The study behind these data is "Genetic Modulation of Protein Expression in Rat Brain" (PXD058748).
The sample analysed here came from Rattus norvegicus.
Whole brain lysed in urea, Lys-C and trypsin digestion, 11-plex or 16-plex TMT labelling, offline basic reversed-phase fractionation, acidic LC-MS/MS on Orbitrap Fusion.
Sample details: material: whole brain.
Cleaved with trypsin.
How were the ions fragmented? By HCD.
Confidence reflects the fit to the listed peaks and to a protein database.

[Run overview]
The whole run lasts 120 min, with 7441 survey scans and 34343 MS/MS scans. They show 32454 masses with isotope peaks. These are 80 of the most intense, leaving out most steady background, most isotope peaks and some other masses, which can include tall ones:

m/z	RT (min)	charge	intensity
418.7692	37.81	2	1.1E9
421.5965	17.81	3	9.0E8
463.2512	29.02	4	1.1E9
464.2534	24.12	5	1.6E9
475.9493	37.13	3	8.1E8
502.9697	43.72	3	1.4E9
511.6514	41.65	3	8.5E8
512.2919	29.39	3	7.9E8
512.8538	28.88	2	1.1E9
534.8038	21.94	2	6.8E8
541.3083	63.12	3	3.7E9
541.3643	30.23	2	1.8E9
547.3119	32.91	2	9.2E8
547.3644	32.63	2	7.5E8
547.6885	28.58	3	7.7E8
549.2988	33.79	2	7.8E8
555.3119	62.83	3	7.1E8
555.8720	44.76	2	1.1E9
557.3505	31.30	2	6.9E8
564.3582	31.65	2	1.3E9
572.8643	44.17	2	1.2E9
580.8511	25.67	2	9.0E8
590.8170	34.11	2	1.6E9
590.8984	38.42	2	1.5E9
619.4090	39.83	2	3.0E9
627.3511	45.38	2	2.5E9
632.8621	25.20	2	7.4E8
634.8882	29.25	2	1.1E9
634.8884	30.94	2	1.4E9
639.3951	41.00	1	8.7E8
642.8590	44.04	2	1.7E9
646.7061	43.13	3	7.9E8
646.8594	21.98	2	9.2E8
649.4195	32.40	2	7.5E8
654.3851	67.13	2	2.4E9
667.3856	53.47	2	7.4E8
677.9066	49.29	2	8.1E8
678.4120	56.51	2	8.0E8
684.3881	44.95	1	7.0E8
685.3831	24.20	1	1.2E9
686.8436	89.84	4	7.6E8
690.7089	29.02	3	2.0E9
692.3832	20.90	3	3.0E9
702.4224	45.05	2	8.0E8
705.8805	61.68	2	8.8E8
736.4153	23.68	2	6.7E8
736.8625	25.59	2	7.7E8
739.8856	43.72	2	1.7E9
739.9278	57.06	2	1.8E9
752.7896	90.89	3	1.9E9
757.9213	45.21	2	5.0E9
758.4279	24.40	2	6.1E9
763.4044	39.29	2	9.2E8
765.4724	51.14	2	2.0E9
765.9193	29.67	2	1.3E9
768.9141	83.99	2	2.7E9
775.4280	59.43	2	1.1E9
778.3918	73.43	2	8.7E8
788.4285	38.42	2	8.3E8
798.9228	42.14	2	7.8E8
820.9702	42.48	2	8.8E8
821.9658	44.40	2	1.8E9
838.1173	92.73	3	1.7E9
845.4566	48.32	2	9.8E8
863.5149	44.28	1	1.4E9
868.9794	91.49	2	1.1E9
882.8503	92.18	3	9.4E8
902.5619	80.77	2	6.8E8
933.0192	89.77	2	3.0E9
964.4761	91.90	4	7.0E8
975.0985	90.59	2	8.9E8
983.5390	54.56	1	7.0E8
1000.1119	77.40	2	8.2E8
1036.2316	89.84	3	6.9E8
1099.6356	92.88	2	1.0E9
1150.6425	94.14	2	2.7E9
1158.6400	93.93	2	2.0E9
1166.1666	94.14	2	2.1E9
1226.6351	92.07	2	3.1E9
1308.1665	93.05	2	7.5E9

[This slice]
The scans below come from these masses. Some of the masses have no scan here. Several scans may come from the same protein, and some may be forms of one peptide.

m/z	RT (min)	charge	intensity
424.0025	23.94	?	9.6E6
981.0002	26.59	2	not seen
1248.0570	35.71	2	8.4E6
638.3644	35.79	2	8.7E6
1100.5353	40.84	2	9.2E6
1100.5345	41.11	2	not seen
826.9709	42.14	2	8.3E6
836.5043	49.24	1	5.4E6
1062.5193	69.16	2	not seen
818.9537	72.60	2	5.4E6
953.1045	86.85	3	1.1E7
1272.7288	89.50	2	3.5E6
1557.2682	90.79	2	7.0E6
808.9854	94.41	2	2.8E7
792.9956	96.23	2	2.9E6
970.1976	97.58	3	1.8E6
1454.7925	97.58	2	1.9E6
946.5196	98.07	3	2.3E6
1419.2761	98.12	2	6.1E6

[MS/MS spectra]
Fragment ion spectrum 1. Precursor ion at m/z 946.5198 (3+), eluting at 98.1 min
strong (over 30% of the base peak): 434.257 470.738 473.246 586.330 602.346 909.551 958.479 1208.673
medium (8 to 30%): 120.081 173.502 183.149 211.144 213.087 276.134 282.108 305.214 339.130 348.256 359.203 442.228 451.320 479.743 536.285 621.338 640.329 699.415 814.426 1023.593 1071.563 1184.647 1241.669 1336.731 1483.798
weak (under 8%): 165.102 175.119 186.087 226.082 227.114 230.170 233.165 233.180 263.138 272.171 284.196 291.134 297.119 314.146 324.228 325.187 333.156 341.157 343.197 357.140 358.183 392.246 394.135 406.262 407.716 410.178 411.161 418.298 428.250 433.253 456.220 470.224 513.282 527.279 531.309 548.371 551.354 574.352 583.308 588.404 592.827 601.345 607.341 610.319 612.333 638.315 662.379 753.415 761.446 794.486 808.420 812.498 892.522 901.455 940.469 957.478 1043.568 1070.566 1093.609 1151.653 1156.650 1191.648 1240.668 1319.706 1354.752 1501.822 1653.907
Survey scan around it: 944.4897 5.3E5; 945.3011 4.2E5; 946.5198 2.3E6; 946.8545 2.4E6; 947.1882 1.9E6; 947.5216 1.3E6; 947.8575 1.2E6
Explained peaks:
272.171 y2 +RP
359.203 y3 +S
473.246 y4 +N
586.330 y5 +L
699.415 y6 +L
812.498 y7 +L
909.551 y8 +P
1023.593 y9 +N
1151.653 y10 +Q
1208.673 y11 +G
1336.731 y12 +Q
1483.798 y13 +F
1653.907 y15 +GL
434.257 b1 +[TMTpro]-E
531.309 b2 +P
602.346 b3 +A
814.426 b5 +PD
901.455 b6 +S
958.479 b7 +G
1071.563 b8 +L
1184.647 b9 +L
1241.669 b10 +G
1354.752 b11 +L
1501.822 b12 +F
456.220 y4-NH3
794.486 y7-H2O
892.522 y8-NH3
1191.648 y11-NH3
1319.706 y12-NH3
940.469 b7-H2O
406.262 a1
574.352 a3
1043.568 a8
1156.650 a9
183.149 internal PL-CO
186.087 internal QG
211.144 internal PL
213.087 internal PD
276.134 internal FQ
284.196 internal GLL
314.146 internal QGQ
324.228 internal PLL
325.187 internal NPL
333.156 internal FQG
357.140 internal PDSG
358.183 internal NSR
428.250 internal LLNS
470.224 internal PDSGL
551.354 internal PLLLN
583.308 internal PDSGLL
120.081 immonium F
305.214 whole tag
Peptide candidates:
1. [TMTpro]-EPAPDSGLLGLFQGQNPLLLNSRP - 0.99
From: RCG22622 (Isoc2a, A6KNQ0)

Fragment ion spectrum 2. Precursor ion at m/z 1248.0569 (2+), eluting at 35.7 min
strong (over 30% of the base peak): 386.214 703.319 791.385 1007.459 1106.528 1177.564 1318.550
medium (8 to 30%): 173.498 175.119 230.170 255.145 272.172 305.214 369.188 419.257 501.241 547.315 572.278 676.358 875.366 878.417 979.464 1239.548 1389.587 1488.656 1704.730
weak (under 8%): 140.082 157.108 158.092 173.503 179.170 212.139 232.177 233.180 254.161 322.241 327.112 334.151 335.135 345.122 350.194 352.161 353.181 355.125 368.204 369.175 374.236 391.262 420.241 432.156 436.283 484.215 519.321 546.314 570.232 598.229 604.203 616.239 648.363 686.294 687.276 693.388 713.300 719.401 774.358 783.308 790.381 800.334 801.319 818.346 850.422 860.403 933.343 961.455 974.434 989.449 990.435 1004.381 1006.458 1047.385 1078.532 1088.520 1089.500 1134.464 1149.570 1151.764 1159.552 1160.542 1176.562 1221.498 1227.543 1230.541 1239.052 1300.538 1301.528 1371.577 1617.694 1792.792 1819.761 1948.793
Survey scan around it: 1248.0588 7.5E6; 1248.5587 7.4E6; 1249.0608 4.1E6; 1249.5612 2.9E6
Explained peaks:
175.119 y1 +R
272.172 y2 +P
386.214 y3 +N
501.241 y4 +D
572.278 y5 +A
703.319 y6 +M
818.346 y7 +D
875.366 y8 +G
974.434 y9 +V
1134.464 y10 +C[Carbamidomethyl]
1221.498 y11 +S
1318.550 y12 +P
1389.587 y13 +A
1488.656 y14 +V
1617.694 y15 +E
1704.730 y16 +S
1819.761 y17 +D
1948.793 y18 +E
419.257 b1 +[TMTpro]-N
547.315 b2 +Q
676.358 b3 +E
791.385 b4 +D
878.417 b5 +S
1007.459 b6 +E
1106.528 b7 +V
1177.564 b8 +A
1792.792 b14
157.108 y1-H2O
158.092 y1-NH3
254.161 y2-H2O
255.145 y2-NH3
368.204 y3-H2O
369.188 y3-NH3
484.215 y4-NH3
686.294 y6-NH3
800.334 y7-H2O
801.319 y7-NH3
1300.538 y12-H2O
1301.528 y12-NH3
1371.577 y13-H2O
774.358 b4-NH3
860.403 b5-H2O
989.449 b6-H2O
990.435 b6-NH3
1088.520 b7-H2O
1089.500 b7-NH3
1159.552 b8-H2O
1160.542 b8-NH3
391.262 a1
519.321 a2
648.363 a3
850.422 a5
979.464 a6
1078.532 a7
1149.570 a8
1239.052 parent-H2O²⁺
1239.548 parent-NH3²⁺
327.112 internal PSC[Carbamidomethyl]-H2O
345.122 internal PSC[Carbamidomethyl]
432.156 internal C[Carbamidomethyl]VGD
616.239 internal PSC[Carbamidomethyl]VGD
305.214 whole tag
Peptide candidates:
1. [TMTpro]-NQEDSEVAPSC[Carbamidomethyl]VGDMADNPR - 0.99
From: Septin-9 (Septin9, A6HL12)

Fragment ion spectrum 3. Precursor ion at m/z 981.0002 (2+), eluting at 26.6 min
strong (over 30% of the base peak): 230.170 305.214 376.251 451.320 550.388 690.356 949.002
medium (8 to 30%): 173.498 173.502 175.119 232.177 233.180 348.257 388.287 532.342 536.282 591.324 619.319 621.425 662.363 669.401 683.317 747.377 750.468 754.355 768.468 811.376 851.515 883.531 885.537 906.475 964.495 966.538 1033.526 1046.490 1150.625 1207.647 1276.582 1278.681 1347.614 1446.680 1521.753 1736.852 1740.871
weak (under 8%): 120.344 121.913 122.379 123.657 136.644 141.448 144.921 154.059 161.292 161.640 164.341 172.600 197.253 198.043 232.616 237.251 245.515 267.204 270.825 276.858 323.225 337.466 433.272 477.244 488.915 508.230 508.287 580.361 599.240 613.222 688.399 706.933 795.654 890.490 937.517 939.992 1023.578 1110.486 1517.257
Explained peaks:
451.320 y1 +K[TMTpro]
550.388 y2 +V
621.425 y3 +A
750.468 y4 +E
851.515 y5 +T
966.538 y6 +D
1150.625 y8 +PS
1207.647 y9 +G
1278.681 y10 +A
376.251 b1 +[TMTpro]-A
536.282 b2 +C[Carbamidomethyl]
683.317 b3 +M[Oxidation]
754.355 b4 +A
811.376 b5 +G
1110.486 b8 +PSD
1521.753 y12-CH4SO
619.319 b3-CH4SO
690.356 b4-CH4SO
747.377 b5-CH4SO
1046.490 b8-CH4SO
1276.582 b10-CH4SO
1347.614 b11-CH4SO
1446.680 b12-CH4SO
348.257 a1
508.287 a2
949.002 parent-CH4SO²⁺
305.214 whole tag
Peptide candidates:
1. [TMTpro]-AC[Carbamidomethyl]M[Oxidation]AGPSDTEAVK[TMTpro] - 0.99
From: Kinectin 1 (Ktn1, A0A8I6A4W2)

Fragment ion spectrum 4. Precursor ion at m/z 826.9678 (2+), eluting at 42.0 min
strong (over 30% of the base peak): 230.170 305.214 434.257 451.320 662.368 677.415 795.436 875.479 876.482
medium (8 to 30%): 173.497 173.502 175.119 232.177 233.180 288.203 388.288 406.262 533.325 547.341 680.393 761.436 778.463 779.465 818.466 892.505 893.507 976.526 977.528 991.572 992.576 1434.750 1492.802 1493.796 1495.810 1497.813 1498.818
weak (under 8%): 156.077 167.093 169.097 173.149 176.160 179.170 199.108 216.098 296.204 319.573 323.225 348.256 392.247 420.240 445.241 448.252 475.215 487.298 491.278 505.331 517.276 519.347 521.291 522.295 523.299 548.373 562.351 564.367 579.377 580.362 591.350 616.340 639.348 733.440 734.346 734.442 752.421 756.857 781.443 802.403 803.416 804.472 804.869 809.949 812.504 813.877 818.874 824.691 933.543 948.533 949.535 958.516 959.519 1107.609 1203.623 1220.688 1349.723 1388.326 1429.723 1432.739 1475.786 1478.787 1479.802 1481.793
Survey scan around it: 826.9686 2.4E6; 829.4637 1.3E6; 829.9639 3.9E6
Explained peaks:
451.320 y1 +K[TMTpro]
580.362 y2 +E
677.415 y3 +P
778.463 y4 +T
892.505 y5 +N
991.572 y6 +V
434.257 b1 +[TMTpro]-E
547.341 b2 +L
662.368 b3 +D
761.436 b4 +V
875.479 b5 +N
976.526 b6 +T
562.351 y2-H2O
958.516 b6-H2O
406.262 a1
519.347 a2
733.440 a4
948.533 a6
199.108 internal TP
216.098 internal NT
305.214 whole tag
876.482 b5 isotope
893.507 y5 isotope
992.576 y6 isotope
Peptide candidates:
1. [TMTpro]-ELDVNTPEK[TMTpro] - 0.99
From: LON peptidase N-terminal domain and ring finger 2 (Lonrf2, D3ZX48)

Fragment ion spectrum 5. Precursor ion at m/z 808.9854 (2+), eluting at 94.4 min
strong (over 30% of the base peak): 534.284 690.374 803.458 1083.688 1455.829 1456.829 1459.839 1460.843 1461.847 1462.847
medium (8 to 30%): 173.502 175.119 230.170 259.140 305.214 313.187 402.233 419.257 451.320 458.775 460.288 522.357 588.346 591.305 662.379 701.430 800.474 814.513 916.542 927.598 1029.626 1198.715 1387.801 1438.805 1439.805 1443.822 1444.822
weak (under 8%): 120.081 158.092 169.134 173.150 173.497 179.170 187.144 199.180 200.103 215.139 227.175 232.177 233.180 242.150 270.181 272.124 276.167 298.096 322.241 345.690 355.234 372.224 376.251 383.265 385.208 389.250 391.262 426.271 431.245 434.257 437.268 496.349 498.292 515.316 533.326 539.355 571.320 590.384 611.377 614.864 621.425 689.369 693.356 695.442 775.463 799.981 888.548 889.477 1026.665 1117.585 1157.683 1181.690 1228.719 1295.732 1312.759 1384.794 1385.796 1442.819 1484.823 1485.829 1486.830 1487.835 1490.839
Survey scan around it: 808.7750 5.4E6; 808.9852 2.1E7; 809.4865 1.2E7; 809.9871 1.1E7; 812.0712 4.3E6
Explained peaks:
175.119 y1 +R
276.167 y2 +T
389.250 y3 +L
460.288 y4 +A
588.346 y5 +Q
701.430 y6 +L
814.513 y7 +L
927.598 y8 +L
1026.665 y9 +V
1083.688 y10 +G
1198.715 y11 +D
419.257 b1 +[TMTpro]-N
534.284 b2 +D
591.305 b3 +G
690.374 b4 +V
803.458 b5 +L
916.542 b6 +L
1029.626 b7 +L
1157.683 b8 +Q
1228.719 b9 +A
158.092 y1-NH3
259.140 y2-NH3
372.224 y3-NH3
571.320 y5-NH3
1181.690 y11-NH3
391.262 a1
662.379 a4
775.463 a5
888.548 a6
799.981 parent-H2O²⁺
800.474 parent-NH3²⁺
187.144 internal LT-CO
199.180 internal LL-CO
200.103 internal QA
215.139 internal LT
227.175 internal LL
242.150 internal LQ
270.181 internal GVL
272.124 internal DGV
313.187 internal LQA
355.234 internal LLQ
383.265 internal GVLL
385.208 internal DGVL
426.271 internal LLQA
305.214 whole tag
Peptide candidates:
1. [TMTpro]-NDGVLLLQALTR - 0.99
From: General vesicular transport factor p115 (Uso1, P41542)

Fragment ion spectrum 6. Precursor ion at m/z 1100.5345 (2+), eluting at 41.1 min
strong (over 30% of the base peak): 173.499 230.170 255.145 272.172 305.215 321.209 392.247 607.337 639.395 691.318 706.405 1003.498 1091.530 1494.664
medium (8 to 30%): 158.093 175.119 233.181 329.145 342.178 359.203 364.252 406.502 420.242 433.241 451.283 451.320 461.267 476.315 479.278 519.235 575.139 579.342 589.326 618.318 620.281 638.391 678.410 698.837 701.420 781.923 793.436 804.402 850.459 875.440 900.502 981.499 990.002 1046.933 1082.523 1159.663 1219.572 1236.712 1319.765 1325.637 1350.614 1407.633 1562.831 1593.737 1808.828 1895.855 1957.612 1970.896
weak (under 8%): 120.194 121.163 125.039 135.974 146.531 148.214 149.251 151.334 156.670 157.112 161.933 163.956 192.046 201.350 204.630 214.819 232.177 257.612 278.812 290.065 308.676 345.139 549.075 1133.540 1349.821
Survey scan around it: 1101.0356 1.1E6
Explained peaks:
175.119 y1 +R
272.172 y2 +P
359.203 y3 +S
519.235 y4 +C[Carbamidomethyl]
620.281 y5 +T
691.318 y6 +A
804.402 y7 +L
875.440 y8 +A
1003.498 y9 +Q
1219.572 y11 +SE
1350.614 y12 +M
1407.633 y13 +G
1494.664 y14 +S
1593.737 y15 +V
1808.828 y17 +SQ
392.247 b1 +[TMTpro]-S
479.278 b2 +S
607.337 b3 +Q
706.405 b4 +V
793.436 b5 +S
850.459 b6 +G
981.499 b7 +M
1325.637 b10 +SEQ
158.093 y1-NH3
255.145 y2-NH3
342.178 y3-NH3
461.267 b2-H2O
589.326 b3-H2O
364.252 a1
451.283 a2
579.342 a3
678.410 a4
1091.530 parent-H2O²⁺
329.145 internal EQA
345.139 internal SEQ
305.215 whole tag
Peptide candidates:
1. [TMTpro]-SSQVSGMSEQALATC[Carbamidomethyl]SPR - 0.99
From: General vesicular transport factor p115 (Uso1, P41542)

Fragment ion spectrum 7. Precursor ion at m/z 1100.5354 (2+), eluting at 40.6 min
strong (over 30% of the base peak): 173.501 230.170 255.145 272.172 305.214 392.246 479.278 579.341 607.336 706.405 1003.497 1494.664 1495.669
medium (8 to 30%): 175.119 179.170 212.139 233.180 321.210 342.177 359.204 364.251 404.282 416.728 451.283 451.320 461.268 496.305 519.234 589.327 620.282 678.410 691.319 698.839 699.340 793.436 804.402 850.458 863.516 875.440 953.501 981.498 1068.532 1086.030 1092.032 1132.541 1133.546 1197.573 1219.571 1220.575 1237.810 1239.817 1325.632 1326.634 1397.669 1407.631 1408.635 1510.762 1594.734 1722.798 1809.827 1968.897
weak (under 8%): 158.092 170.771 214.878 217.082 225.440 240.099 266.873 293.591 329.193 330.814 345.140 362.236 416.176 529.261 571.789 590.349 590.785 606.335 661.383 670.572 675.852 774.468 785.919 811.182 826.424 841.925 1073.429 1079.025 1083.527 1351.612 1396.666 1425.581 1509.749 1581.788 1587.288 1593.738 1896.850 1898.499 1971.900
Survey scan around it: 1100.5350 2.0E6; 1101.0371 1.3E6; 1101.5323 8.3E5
The same precursor as scan 6 and at about the same time. The peaks in common include that scan's y6, y7, y8, y9, y11, y13, y14 and y15.
Explained peaks:
175.119 y1 +R
272.172 y2 +P
359.204 y3 +S
519.234 y4 +C[Carbamidomethyl]
620.282 y5 +T
691.319 y6 +A
804.402 y7 +L
875.440 y8 +A
1003.497 y9 +Q
1132.541 y10 +E
1219.571 y11 +S
1407.631 y13 +GM
1494.664 y14 +S
1593.738 y15 +V
392.246 b1 +[TMTpro]-S
479.278 b2 +S
607.336 b3 +Q
706.405 b4 +V
793.436 b5 +S
850.458 b6 +G
981.498 b7 +M
1068.532 b8 +S
1197.573 b9 +E
1325.632 b10 +Q
1396.666 b11 +A
1509.749 b12 +L
158.092 y1-NH3
255.145 y2-NH3
342.177 y3-NH3
461.268 b2-H2O
589.327 b3-H2O
364.251 a1
451.283 a2
579.341 a3
678.410 a4
953.501 a7
1092.032 parent-NH3²⁺
217.082 internal SE
345.140 internal SEQ
416.176 internal SEQA
305.214 whole tag
1133.546 y10 isotope
1220.575 y11 isotope
1326.634 b10 isotope
1510.762 b12 isotope
Peptide candidates:
1. [TMTpro]-SSQVSGMSEQALATC[Carbamidomethyl]SPR - 0.99
From: General vesicular transport factor p115 (Uso1, P41542)

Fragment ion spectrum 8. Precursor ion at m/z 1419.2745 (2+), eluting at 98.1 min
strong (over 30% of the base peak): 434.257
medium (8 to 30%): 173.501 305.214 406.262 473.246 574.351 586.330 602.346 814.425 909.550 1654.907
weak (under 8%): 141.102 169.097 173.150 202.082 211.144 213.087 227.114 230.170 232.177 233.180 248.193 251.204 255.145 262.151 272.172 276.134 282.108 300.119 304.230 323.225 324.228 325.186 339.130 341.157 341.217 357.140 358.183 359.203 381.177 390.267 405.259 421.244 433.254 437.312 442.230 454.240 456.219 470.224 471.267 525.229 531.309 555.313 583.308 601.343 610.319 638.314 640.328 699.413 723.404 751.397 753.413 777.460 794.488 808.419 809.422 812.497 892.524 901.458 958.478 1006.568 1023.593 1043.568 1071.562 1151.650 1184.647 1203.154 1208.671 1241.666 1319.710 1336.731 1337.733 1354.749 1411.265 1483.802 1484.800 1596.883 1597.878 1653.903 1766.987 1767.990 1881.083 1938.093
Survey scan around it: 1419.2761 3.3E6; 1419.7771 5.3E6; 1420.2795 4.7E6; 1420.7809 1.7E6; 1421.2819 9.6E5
Same neutral mass as scan 1, in a different charge state and at about the same time. The peaks in common include that scan's y7, y8, y9, y10, y11, y12, y13 and y15.
Explained peaks:
272.172 y2 +RP
359.203 y3 +S
473.246 y4 +N
586.330 y5 +L
812.497 y7 +LL
909.550 y8 +P
1023.593 y9 +N
1151.650 y10 +Q
1208.671 y11 +G
1336.731 y12 +Q
1483.802 y13 +F
1596.883 y14 +L
1653.903 y15 +G
1766.987 y16 +L
434.257 b1 +[TMTpro]-E
531.309 b2 +P
602.346 b3 +A
814.425 b5 +PD
901.458 b6 +S
958.478 b7 +G
1071.562 b8 +L
1184.647 b9 +L
1241.666 b10 +G
1354.749 b11 +L
255.145 y2-NH3
456.219 y4-NH3
794.488 y7-H2O
892.524 y8-NH3
1006.568 y9-NH3
1319.710 y12-NH3
406.262 a1
574.351 a3
1043.568 a8
141.102 internal PA-CO
169.097 internal PA
202.082 internal NS
211.144 internal PL
213.087 internal PD
276.134 internal FQ
282.108 internal PDS-H2O
300.119 internal PDS
324.228 internal PLL
325.186 internal NPL
341.217 internal LLN
357.140 internal PDSG
358.183 internal NSR
381.177 internal PAPD
437.312 internal PLLL
470.224 internal PDSGL
471.267 internal LNSR
525.229 internal PAPDSG
583.308 internal PDSGLL
305.214 whole tag
1337.733 y12 isotope
1484.800 y13 isotope
1597.878 y14 isotope
1767.990 y16 isotope
Peptide candidates:
1. [TMTpro]-EPAPDSGLLGLFQGQNPLLLNSRP - 0.99
From: RCG22622 (Isoc2a, A6KNQ0)

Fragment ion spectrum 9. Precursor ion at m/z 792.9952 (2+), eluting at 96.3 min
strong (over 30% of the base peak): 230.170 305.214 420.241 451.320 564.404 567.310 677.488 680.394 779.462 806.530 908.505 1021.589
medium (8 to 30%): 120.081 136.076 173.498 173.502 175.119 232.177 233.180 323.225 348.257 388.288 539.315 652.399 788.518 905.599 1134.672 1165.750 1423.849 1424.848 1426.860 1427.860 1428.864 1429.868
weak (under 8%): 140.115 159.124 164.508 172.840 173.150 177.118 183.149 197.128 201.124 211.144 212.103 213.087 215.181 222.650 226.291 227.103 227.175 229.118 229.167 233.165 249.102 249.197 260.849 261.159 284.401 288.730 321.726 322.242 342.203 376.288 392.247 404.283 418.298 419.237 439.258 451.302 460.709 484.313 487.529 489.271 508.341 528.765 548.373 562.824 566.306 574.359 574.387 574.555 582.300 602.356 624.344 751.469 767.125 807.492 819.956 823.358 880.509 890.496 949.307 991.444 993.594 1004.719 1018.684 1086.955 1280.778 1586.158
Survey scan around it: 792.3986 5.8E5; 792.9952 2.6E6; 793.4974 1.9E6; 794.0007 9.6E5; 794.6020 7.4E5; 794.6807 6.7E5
Explained peaks:
451.320 y1 +K[TMTpro]
564.404 y2 +L
677.488 y3 +I
806.530 y4 +E
905.599 y5 +V
1018.684 y6 +L
1165.750 y7 +F
420.241 b1 +[TMTpro]-D
567.310 b2 +F
680.394 b3 +L
779.462 b4 +V
908.505 b5 +E
1021.589 b6 +I
1134.672 b7 +L
788.518 y4-H2O
890.496 b5-H2O
392.247 a1
539.315 a2
652.399 a3
751.469 a4
880.509 a5
993.594 a6
201.124 internal VE-CO
227.175 internal IL
229.118 internal VE
233.165 internal FL-CO
261.159 internal FL
342.203 internal LVE
489.271 internal FLVE
120.081 immonium F
305.214 whole tag
Peptide candidates:
1. [TMTpro]-DFLVEILK[TMTpro] - 0.99
From: SPG11 vesicle trafficking associated, spatacsin (Spg11, A0A0G2JZP7)

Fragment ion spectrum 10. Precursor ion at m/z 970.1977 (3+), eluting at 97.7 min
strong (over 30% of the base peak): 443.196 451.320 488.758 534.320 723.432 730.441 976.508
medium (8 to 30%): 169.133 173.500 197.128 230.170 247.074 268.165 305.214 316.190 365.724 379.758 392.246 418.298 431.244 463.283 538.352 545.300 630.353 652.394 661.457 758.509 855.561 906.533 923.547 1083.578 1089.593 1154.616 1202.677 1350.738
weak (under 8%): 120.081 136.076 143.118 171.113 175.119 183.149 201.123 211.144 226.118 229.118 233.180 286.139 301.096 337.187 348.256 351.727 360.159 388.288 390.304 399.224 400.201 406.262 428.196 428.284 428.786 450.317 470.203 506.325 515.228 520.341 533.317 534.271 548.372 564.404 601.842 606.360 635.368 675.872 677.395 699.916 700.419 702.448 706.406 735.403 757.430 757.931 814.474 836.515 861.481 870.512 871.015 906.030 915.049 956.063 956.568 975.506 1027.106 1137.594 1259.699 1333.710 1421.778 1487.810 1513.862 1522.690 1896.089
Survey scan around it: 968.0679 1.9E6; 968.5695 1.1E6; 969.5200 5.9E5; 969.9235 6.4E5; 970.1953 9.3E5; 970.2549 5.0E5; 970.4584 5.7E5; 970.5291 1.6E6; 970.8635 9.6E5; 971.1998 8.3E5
Explained peaks:
451.320 y1 +K[TMTpro]
538.352 y2 +S
652.394 y3 +N
723.432 y4 +A
836.515 y5 +I
923.547 y6 +S
1083.578 y7 +C[Carbamidomethyl]
1154.616 y8 +A
1350.738 y10 +PV
675.872 y10²⁺
1421.778 y11 +A
392.246 b1 +[TMTpro]-S
463.283 b2 +A
534.320 b3 +A
730.441 b5 +PV
861.481 b6 +M
976.508 b7 +D
1089.593 b8 +L
1202.677 b9 +L
1259.699 b10 +G
1487.810 b12 +LD
520.341 y2-H2O
635.368 y3-NH3
706.406 y4-NH3
1137.594 y8-NH3
1333.710 y10-NH3
506.325 a3
702.448 a5
143.118 internal LG-CO
169.133 internal PV-CO
171.113 internal LG
197.128 internal PV
201.123 internal SI
229.118 internal DL
247.074 internal MD
268.165 internal APV
286.139 internal GLD
360.159 internal MDL
399.224 internal DLLG
428.196 internal PVAC[Carbamidomethyl]
443.196 internal PVMD
515.228 internal PVAC[Carbamidomethyl]S
305.214 whole tag
Peptide candidates:
1. [TMTpro]-SAAPVMDLLGLDAPVAC[Carbamidomethyl]SIANSK[TMTpro] - 0.99
From: Small ArfGAP2 (Smap2, A0A8J8XM71)

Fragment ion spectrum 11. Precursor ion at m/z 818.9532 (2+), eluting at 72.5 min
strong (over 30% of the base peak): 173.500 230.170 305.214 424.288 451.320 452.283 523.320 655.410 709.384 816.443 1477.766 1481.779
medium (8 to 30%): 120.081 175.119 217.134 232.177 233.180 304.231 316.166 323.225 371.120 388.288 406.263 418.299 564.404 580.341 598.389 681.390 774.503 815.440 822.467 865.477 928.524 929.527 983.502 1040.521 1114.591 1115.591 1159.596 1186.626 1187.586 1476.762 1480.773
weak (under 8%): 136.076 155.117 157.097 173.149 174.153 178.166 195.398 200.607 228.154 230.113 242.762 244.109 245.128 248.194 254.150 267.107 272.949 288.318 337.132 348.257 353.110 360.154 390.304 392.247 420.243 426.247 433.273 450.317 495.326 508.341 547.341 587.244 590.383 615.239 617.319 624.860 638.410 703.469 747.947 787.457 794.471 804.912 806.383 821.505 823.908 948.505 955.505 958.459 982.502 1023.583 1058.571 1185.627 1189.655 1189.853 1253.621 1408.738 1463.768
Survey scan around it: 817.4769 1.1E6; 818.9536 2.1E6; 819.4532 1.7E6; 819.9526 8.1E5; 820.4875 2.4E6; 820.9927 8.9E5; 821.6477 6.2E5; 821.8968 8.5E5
Explained peaks:
451.320 y1 +K[TMTpro]
598.389 y2 +F
655.410 y3 +G
815.440 y4 +C[Carbamidomethyl]
928.524 y5 +I
1114.591 y7 +GE
1185.627 y8 +A
452.283 b1 +[TMTpro]-F
523.320 b2 +A
580.341 b3 +G
709.384 b4 +E
822.467 b5 +I
982.502 b6 +C[Carbamidomethyl]
424.288 a1
495.326 a2
681.390 a4
794.471 a5
120.081 immonium F
305.214 whole tag
Peptide candidates:
1. [TMTpro]-FAGEIC[Carbamidomethyl]GFK[TMTpro] - 0.99
From: Calsyntenin-1 (Clstn1, Q6Q0N0)

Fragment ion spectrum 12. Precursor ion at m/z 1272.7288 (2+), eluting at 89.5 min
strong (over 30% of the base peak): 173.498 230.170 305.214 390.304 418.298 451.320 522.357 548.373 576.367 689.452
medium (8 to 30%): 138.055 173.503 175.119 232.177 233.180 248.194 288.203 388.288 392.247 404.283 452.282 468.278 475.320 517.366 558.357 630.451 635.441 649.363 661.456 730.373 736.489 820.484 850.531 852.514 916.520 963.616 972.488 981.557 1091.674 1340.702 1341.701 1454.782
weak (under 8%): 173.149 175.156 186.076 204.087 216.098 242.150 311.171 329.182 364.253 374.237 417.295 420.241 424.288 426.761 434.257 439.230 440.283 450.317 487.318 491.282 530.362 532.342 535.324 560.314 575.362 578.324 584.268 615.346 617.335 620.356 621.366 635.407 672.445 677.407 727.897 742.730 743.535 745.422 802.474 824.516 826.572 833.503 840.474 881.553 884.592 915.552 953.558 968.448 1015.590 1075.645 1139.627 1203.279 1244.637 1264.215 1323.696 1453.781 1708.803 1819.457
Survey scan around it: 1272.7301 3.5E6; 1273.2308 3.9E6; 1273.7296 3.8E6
Explained peaks:
451.320 y1 +K[TMTpro]
522.357 y2 +A
635.441 y3 +I
736.489 y4 +T
850.531 y5 +N
963.616 y6 +L
1091.674 y7 +Q
418.298 b1 +[TMTpro]-I
475.320 b2 +G
576.367 b3 +T
689.452 b4 +I
852.514 b5 +Y
981.557 b6 +E
1139.627 b8 +GT
1340.702 b10 +SN
1453.781 b11 +I
833.503 y5-NH3
558.357 b3-H2O
390.304 a1
548.373 a3
661.456 a4
824.516 a5
953.558 a6
1264.215 parent-NH3²⁺
216.098 internal NT
242.150 internal IQ
311.171 internal LNT-H2O
329.182 internal LNT
305.214 whole tag
1341.701 b10 isotope
Peptide candidates:
1. [TMTpro]-IGTIYEGTSNIQLNTIAK[TMTpro] - 0.99
From: Short/branched chain specific acyl-CoA dehydrogenase, mitochondrial (Acadsb, P70584)

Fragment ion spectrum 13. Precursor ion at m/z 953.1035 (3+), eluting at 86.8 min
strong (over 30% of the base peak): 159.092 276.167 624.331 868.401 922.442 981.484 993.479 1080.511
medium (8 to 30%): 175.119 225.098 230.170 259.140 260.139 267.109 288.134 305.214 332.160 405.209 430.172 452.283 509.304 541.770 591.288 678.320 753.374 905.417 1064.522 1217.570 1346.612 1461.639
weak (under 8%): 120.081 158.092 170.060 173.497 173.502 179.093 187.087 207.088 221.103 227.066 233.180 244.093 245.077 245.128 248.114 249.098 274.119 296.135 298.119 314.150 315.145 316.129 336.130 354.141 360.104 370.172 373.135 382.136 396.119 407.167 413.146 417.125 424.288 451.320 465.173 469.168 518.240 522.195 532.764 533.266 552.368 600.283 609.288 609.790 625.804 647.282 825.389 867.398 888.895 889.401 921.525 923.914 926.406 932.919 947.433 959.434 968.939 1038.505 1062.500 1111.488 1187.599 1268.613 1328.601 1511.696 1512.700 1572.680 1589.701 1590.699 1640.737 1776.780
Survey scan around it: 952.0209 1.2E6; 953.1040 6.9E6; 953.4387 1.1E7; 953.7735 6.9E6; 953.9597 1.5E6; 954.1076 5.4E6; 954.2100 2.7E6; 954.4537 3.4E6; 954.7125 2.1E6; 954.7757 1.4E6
Explained peaks:
175.119 y1 +R
276.167 y2 +T
405.209 y3 +E
591.288 y4 +W
678.320 y5 +S
825.389 y6 +F
922.442 y7 +P
993.479 y8 +A
1080.511 y9 +S
1217.570 y10 +H
609.288 y10²⁺
1346.612 y11 +E
1461.639 y12 +D
1589.701 y13 +Q
452.283 b1 +[TMTpro]-F
509.304 b2 +G
624.331 b3 +D
753.374 b4 +E
868.401 b5 +D
981.484 b6 +I
1268.613 b8 +TW
1511.696 b10 +QD
1640.737 b11 +E
889.401 b12²⁺ +H
932.919 b13²⁺ +S
158.092 y1-NH3
259.140 y2-NH3
905.417 y7-NH3
1062.500 y9-H2O
600.283 y10-H2O²⁺
1328.601 y11-H2O
1572.680 y13-NH3
1064.522 b7-H2O
923.914 b13-H2O²⁺
959.434 b14-H2O²⁺
424.288 a1
947.433 parent-NH3³⁺
207.088 internal HS-H2O
225.098 internal HS
227.066 internal DE-H2O
244.093 internal QD
245.077 internal DE
245.128 internal PF
249.098 internal EH-H2O
260.139 internal TW-CO
267.109 internal EH
274.119 internal SW
288.134 internal TW
296.135 internal HSA
298.119 internal WE-H2O
314.150 internal PFS-H2O
315.145 internal WQ
316.129 internal WE
332.160 internal PFS
336.130 internal EHS-H2O
354.141 internal EHS
360.104 internal DED
373.135 internal QDE
382.136 internal DEH
417.125 internal GDED
430.172 internal WQD
469.168 internal DEHS
518.240 internal PFSW
647.282 internal PFSWE
120.081 immonium F
159.092 immonium W
305.214 whole tag
609.790 y10²⁺ isotope
1512.700 b10 isotope
1590.699 y13 isotope
Peptide candidates:
1. [TMTpro]-FGDEDITWQDEHSAPFSWETR - 0.99
From: Similar to human chromosome 1 open reading frame 198 (C19h1orf198, D3ZY47)

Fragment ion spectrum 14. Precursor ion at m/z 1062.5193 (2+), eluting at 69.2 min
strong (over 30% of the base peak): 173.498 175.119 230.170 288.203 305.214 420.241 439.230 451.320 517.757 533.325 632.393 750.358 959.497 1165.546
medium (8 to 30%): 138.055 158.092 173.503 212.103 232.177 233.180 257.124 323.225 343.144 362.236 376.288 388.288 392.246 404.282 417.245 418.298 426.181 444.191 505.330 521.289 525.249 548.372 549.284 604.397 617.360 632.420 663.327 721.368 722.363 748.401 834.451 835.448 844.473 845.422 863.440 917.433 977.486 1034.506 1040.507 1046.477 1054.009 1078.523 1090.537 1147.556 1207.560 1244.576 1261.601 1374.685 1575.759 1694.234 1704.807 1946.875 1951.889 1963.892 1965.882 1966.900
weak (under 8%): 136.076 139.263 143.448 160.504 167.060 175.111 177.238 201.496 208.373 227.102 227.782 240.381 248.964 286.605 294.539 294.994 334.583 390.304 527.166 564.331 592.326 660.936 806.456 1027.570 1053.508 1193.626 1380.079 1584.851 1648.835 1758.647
Explained peaks:
175.119 y1 +R
288.203 y2 +L
417.245 y3 +E
617.360 y5 +TV
748.401 y6 +M
959.497 y8 +PN
1090.537 y9 +M
1147.556 y10 +G
1261.601 y11 +N
1374.685 y12 +I
1575.759 y14 +NS
1704.807 y15 +E
420.241 b1 +[TMTpro]-D
549.284 b2 +E
663.327 b3 +N
750.358 b4 +S
863.440 b5 +I
977.486 b6 +N
1034.506 b7 +G
1165.546 b8 +M
158.092 y1-NH3
722.363 y13-H2O²⁺
392.246 a1
521.289 a2
835.448 a5
1053.508 parent-H2O²⁺
1054.009 parent-NH3²⁺
343.144 internal MPN
444.191 internal PNMT
305.214 whole tag
Peptide candidates:
1. [TMTpro]-DENSINGMPNMTVELR - 0.99
From: Glycogen debranching enzyme (Agl, A6HVA9)

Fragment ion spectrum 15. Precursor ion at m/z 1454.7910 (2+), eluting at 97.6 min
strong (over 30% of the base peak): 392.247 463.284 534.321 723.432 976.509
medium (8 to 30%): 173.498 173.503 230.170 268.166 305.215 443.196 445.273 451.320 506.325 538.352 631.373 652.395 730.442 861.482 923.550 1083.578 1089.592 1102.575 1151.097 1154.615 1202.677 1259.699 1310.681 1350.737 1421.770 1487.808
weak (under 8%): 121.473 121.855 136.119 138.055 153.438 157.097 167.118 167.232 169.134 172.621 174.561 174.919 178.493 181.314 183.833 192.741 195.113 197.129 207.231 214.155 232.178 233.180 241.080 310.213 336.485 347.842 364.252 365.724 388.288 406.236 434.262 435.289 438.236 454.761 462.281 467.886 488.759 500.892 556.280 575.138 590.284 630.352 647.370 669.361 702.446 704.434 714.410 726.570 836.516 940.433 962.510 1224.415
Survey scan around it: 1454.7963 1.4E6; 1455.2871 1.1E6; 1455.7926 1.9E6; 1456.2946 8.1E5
The same neutral mass as scan 10, in a different charge state and at about the same time. The peaks in common include scan 10's y3, y4, y5, y6, y7, y8, y10 and y11.
Explained peaks:
451.320 y1 +K[TMTpro]
538.352 y2 +S
652.395 y3 +N
723.432 y4 +A
836.516 y5 +I
923.550 y6 +S
1083.578 y7 +C[Carbamidomethyl]
1154.615 y8 +A
1350.737 y10 +PV
1421.770 y11 +A
392.247 b1 +[TMTpro]-S
463.284 b2 +A
534.321 b3 +A
631.373 b4 +P
730.442 b5 +V
861.482 b6 +M
976.509 b7 +D
1089.592 b8 +L
1202.677 b9 +L
1259.699 b10 +G
1487.808 b12 +LD
445.273 b2-H2O
364.252 a1
435.289 a2
506.325 a3
702.446 a5
169.134 internal PV-CO
197.129 internal PV
268.166 internal APV
443.196 internal PVMD
556.280 internal PVMDL
669.361 internal PVMDLL
305.215 whole tag
Peptide candidates:
1. [TMTpro]-SAAPVMDLLGLDAPVAC[Carbamidomethyl]SIANSK[TMTpro] - 0.99
From: Small ArfGAP2 (Smap2, A0A8J8XM71)

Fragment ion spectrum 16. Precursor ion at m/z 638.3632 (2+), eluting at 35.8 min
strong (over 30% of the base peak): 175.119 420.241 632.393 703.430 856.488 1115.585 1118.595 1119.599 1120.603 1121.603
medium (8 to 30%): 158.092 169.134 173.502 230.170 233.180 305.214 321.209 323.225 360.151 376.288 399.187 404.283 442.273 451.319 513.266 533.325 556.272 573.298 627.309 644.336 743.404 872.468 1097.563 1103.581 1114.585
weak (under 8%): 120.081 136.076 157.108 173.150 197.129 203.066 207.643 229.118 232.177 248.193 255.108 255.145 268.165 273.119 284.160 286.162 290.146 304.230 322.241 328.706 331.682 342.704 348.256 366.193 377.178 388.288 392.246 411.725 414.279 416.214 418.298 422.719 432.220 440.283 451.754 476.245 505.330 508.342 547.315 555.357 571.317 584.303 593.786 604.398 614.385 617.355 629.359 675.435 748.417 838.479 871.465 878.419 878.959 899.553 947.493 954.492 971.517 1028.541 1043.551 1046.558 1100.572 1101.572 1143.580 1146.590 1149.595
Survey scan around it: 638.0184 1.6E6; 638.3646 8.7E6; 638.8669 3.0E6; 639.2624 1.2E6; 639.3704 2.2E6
Explained peaks:
175.119 y1 +R
290.146 y2 +D
377.178 y3 +S
476.245 y4 +V
573.298 y5 +P
644.336 y6 +A
743.404 y7 +V
856.488 y8 +L
420.241 b1 +[TMTpro]-D
533.325 b2 +L
632.393 b3 +V
703.430 b4 +A
899.553 b6 +PV
157.108 y1-H2O
158.092 y1-NH3
273.119 y2-NH3
360.151 y3-NH3
556.272 y5-NH3
627.309 y6-NH3
838.479 y8-H2O
614.385 b3-H2O
392.246 a1
505.330 a2
604.398 a3
675.435 a4
629.359 parent-H2O²⁺
169.134 internal PV-CO
197.129 internal PV
203.066 internal SD
268.165 internal VAP
284.160 internal PVS
399.187 internal PVSD
305.214 whole tag
Peptide candidates:
1. [TMTpro]-DLVAPVSDR - 0.99
From: Type II inositol 3,4-bisphosphate 4-phosphatase (Inpp4b, Q9QWG5)

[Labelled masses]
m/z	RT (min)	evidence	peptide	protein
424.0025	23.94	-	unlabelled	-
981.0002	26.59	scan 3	[TMTpro]-AC[Carbamidomethyl]M[Oxidation]AGPSDTEAVK[TMTpro]	Ktn1
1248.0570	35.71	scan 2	[TMTpro]-NQEDSEVAPSC[Carbamidomethyl]VGDMADNPR	Septin9
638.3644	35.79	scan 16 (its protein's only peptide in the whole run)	[TMTpro]-DLVAPVSDR	Inpp4b (rests on one peptide)
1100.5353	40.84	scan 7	[TMTpro]-SSQVSGMSEQALATC[Carbamidomethyl]SPR	Uso1
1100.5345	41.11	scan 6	[TMTpro]-SSQVSGMSEQALATC[Carbamidomethyl]SPR	Uso1
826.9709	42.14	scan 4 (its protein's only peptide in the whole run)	[TMTpro]-ELDVNTPEK[TMTpro]	Lonrf2 (rests on one peptide)
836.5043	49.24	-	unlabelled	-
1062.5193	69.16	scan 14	[TMTpro]-DENSINGMPNMTVELR	Agl
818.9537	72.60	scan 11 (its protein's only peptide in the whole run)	[TMTpro]-FAGEIC[Carbamidomethyl]GFK[TMTpro]	Clstn1 (rests on one peptide)
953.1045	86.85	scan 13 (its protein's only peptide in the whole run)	[TMTpro]-FGDEDITWQDEHSAPFSWETR	C19h1orf198 (rests on one peptide)
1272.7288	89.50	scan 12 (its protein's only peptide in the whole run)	[TMTpro]-IGTIYEGTSNIQLNTIAK[TMTpro]	Acadsb (rests on one peptide)
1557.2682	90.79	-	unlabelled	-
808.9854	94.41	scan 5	[TMTpro]-NDGVLLLQALTR	Uso1
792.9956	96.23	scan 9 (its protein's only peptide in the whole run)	[TMTpro]-DFLVEILK[TMTpro]	Spg11 (rests on one peptide)
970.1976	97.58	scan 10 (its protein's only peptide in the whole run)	[TMTpro]-SAAPVMDLLGLDAPVAC[Carbamidomethyl]SIANSK[TMTpro]	Smap2 (rests on one peptide)
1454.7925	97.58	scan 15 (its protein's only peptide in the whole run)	[TMTpro]-SAAPVMDLLGLDAPVAC[Carbamidomethyl]SIANSK[TMTpro]	Smap2 (rests on one peptide)
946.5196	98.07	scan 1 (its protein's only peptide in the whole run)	[TMTpro]-EPAPDSGLLGLFQGQNPLLLNSRP	Isoc2a (rests on one peptide)
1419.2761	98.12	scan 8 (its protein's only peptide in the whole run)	[TMTpro]-EPAPDSGLLGLFQGQNPLLLNSRP	Isoc2a (rests on one peptide)

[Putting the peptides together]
- Scans 5, 6 and 7: 2 peptides of General vesicular transport factor p115 (Uso1, P41542). These scans cover residues 184-195 and 765-782 of its 959 residues.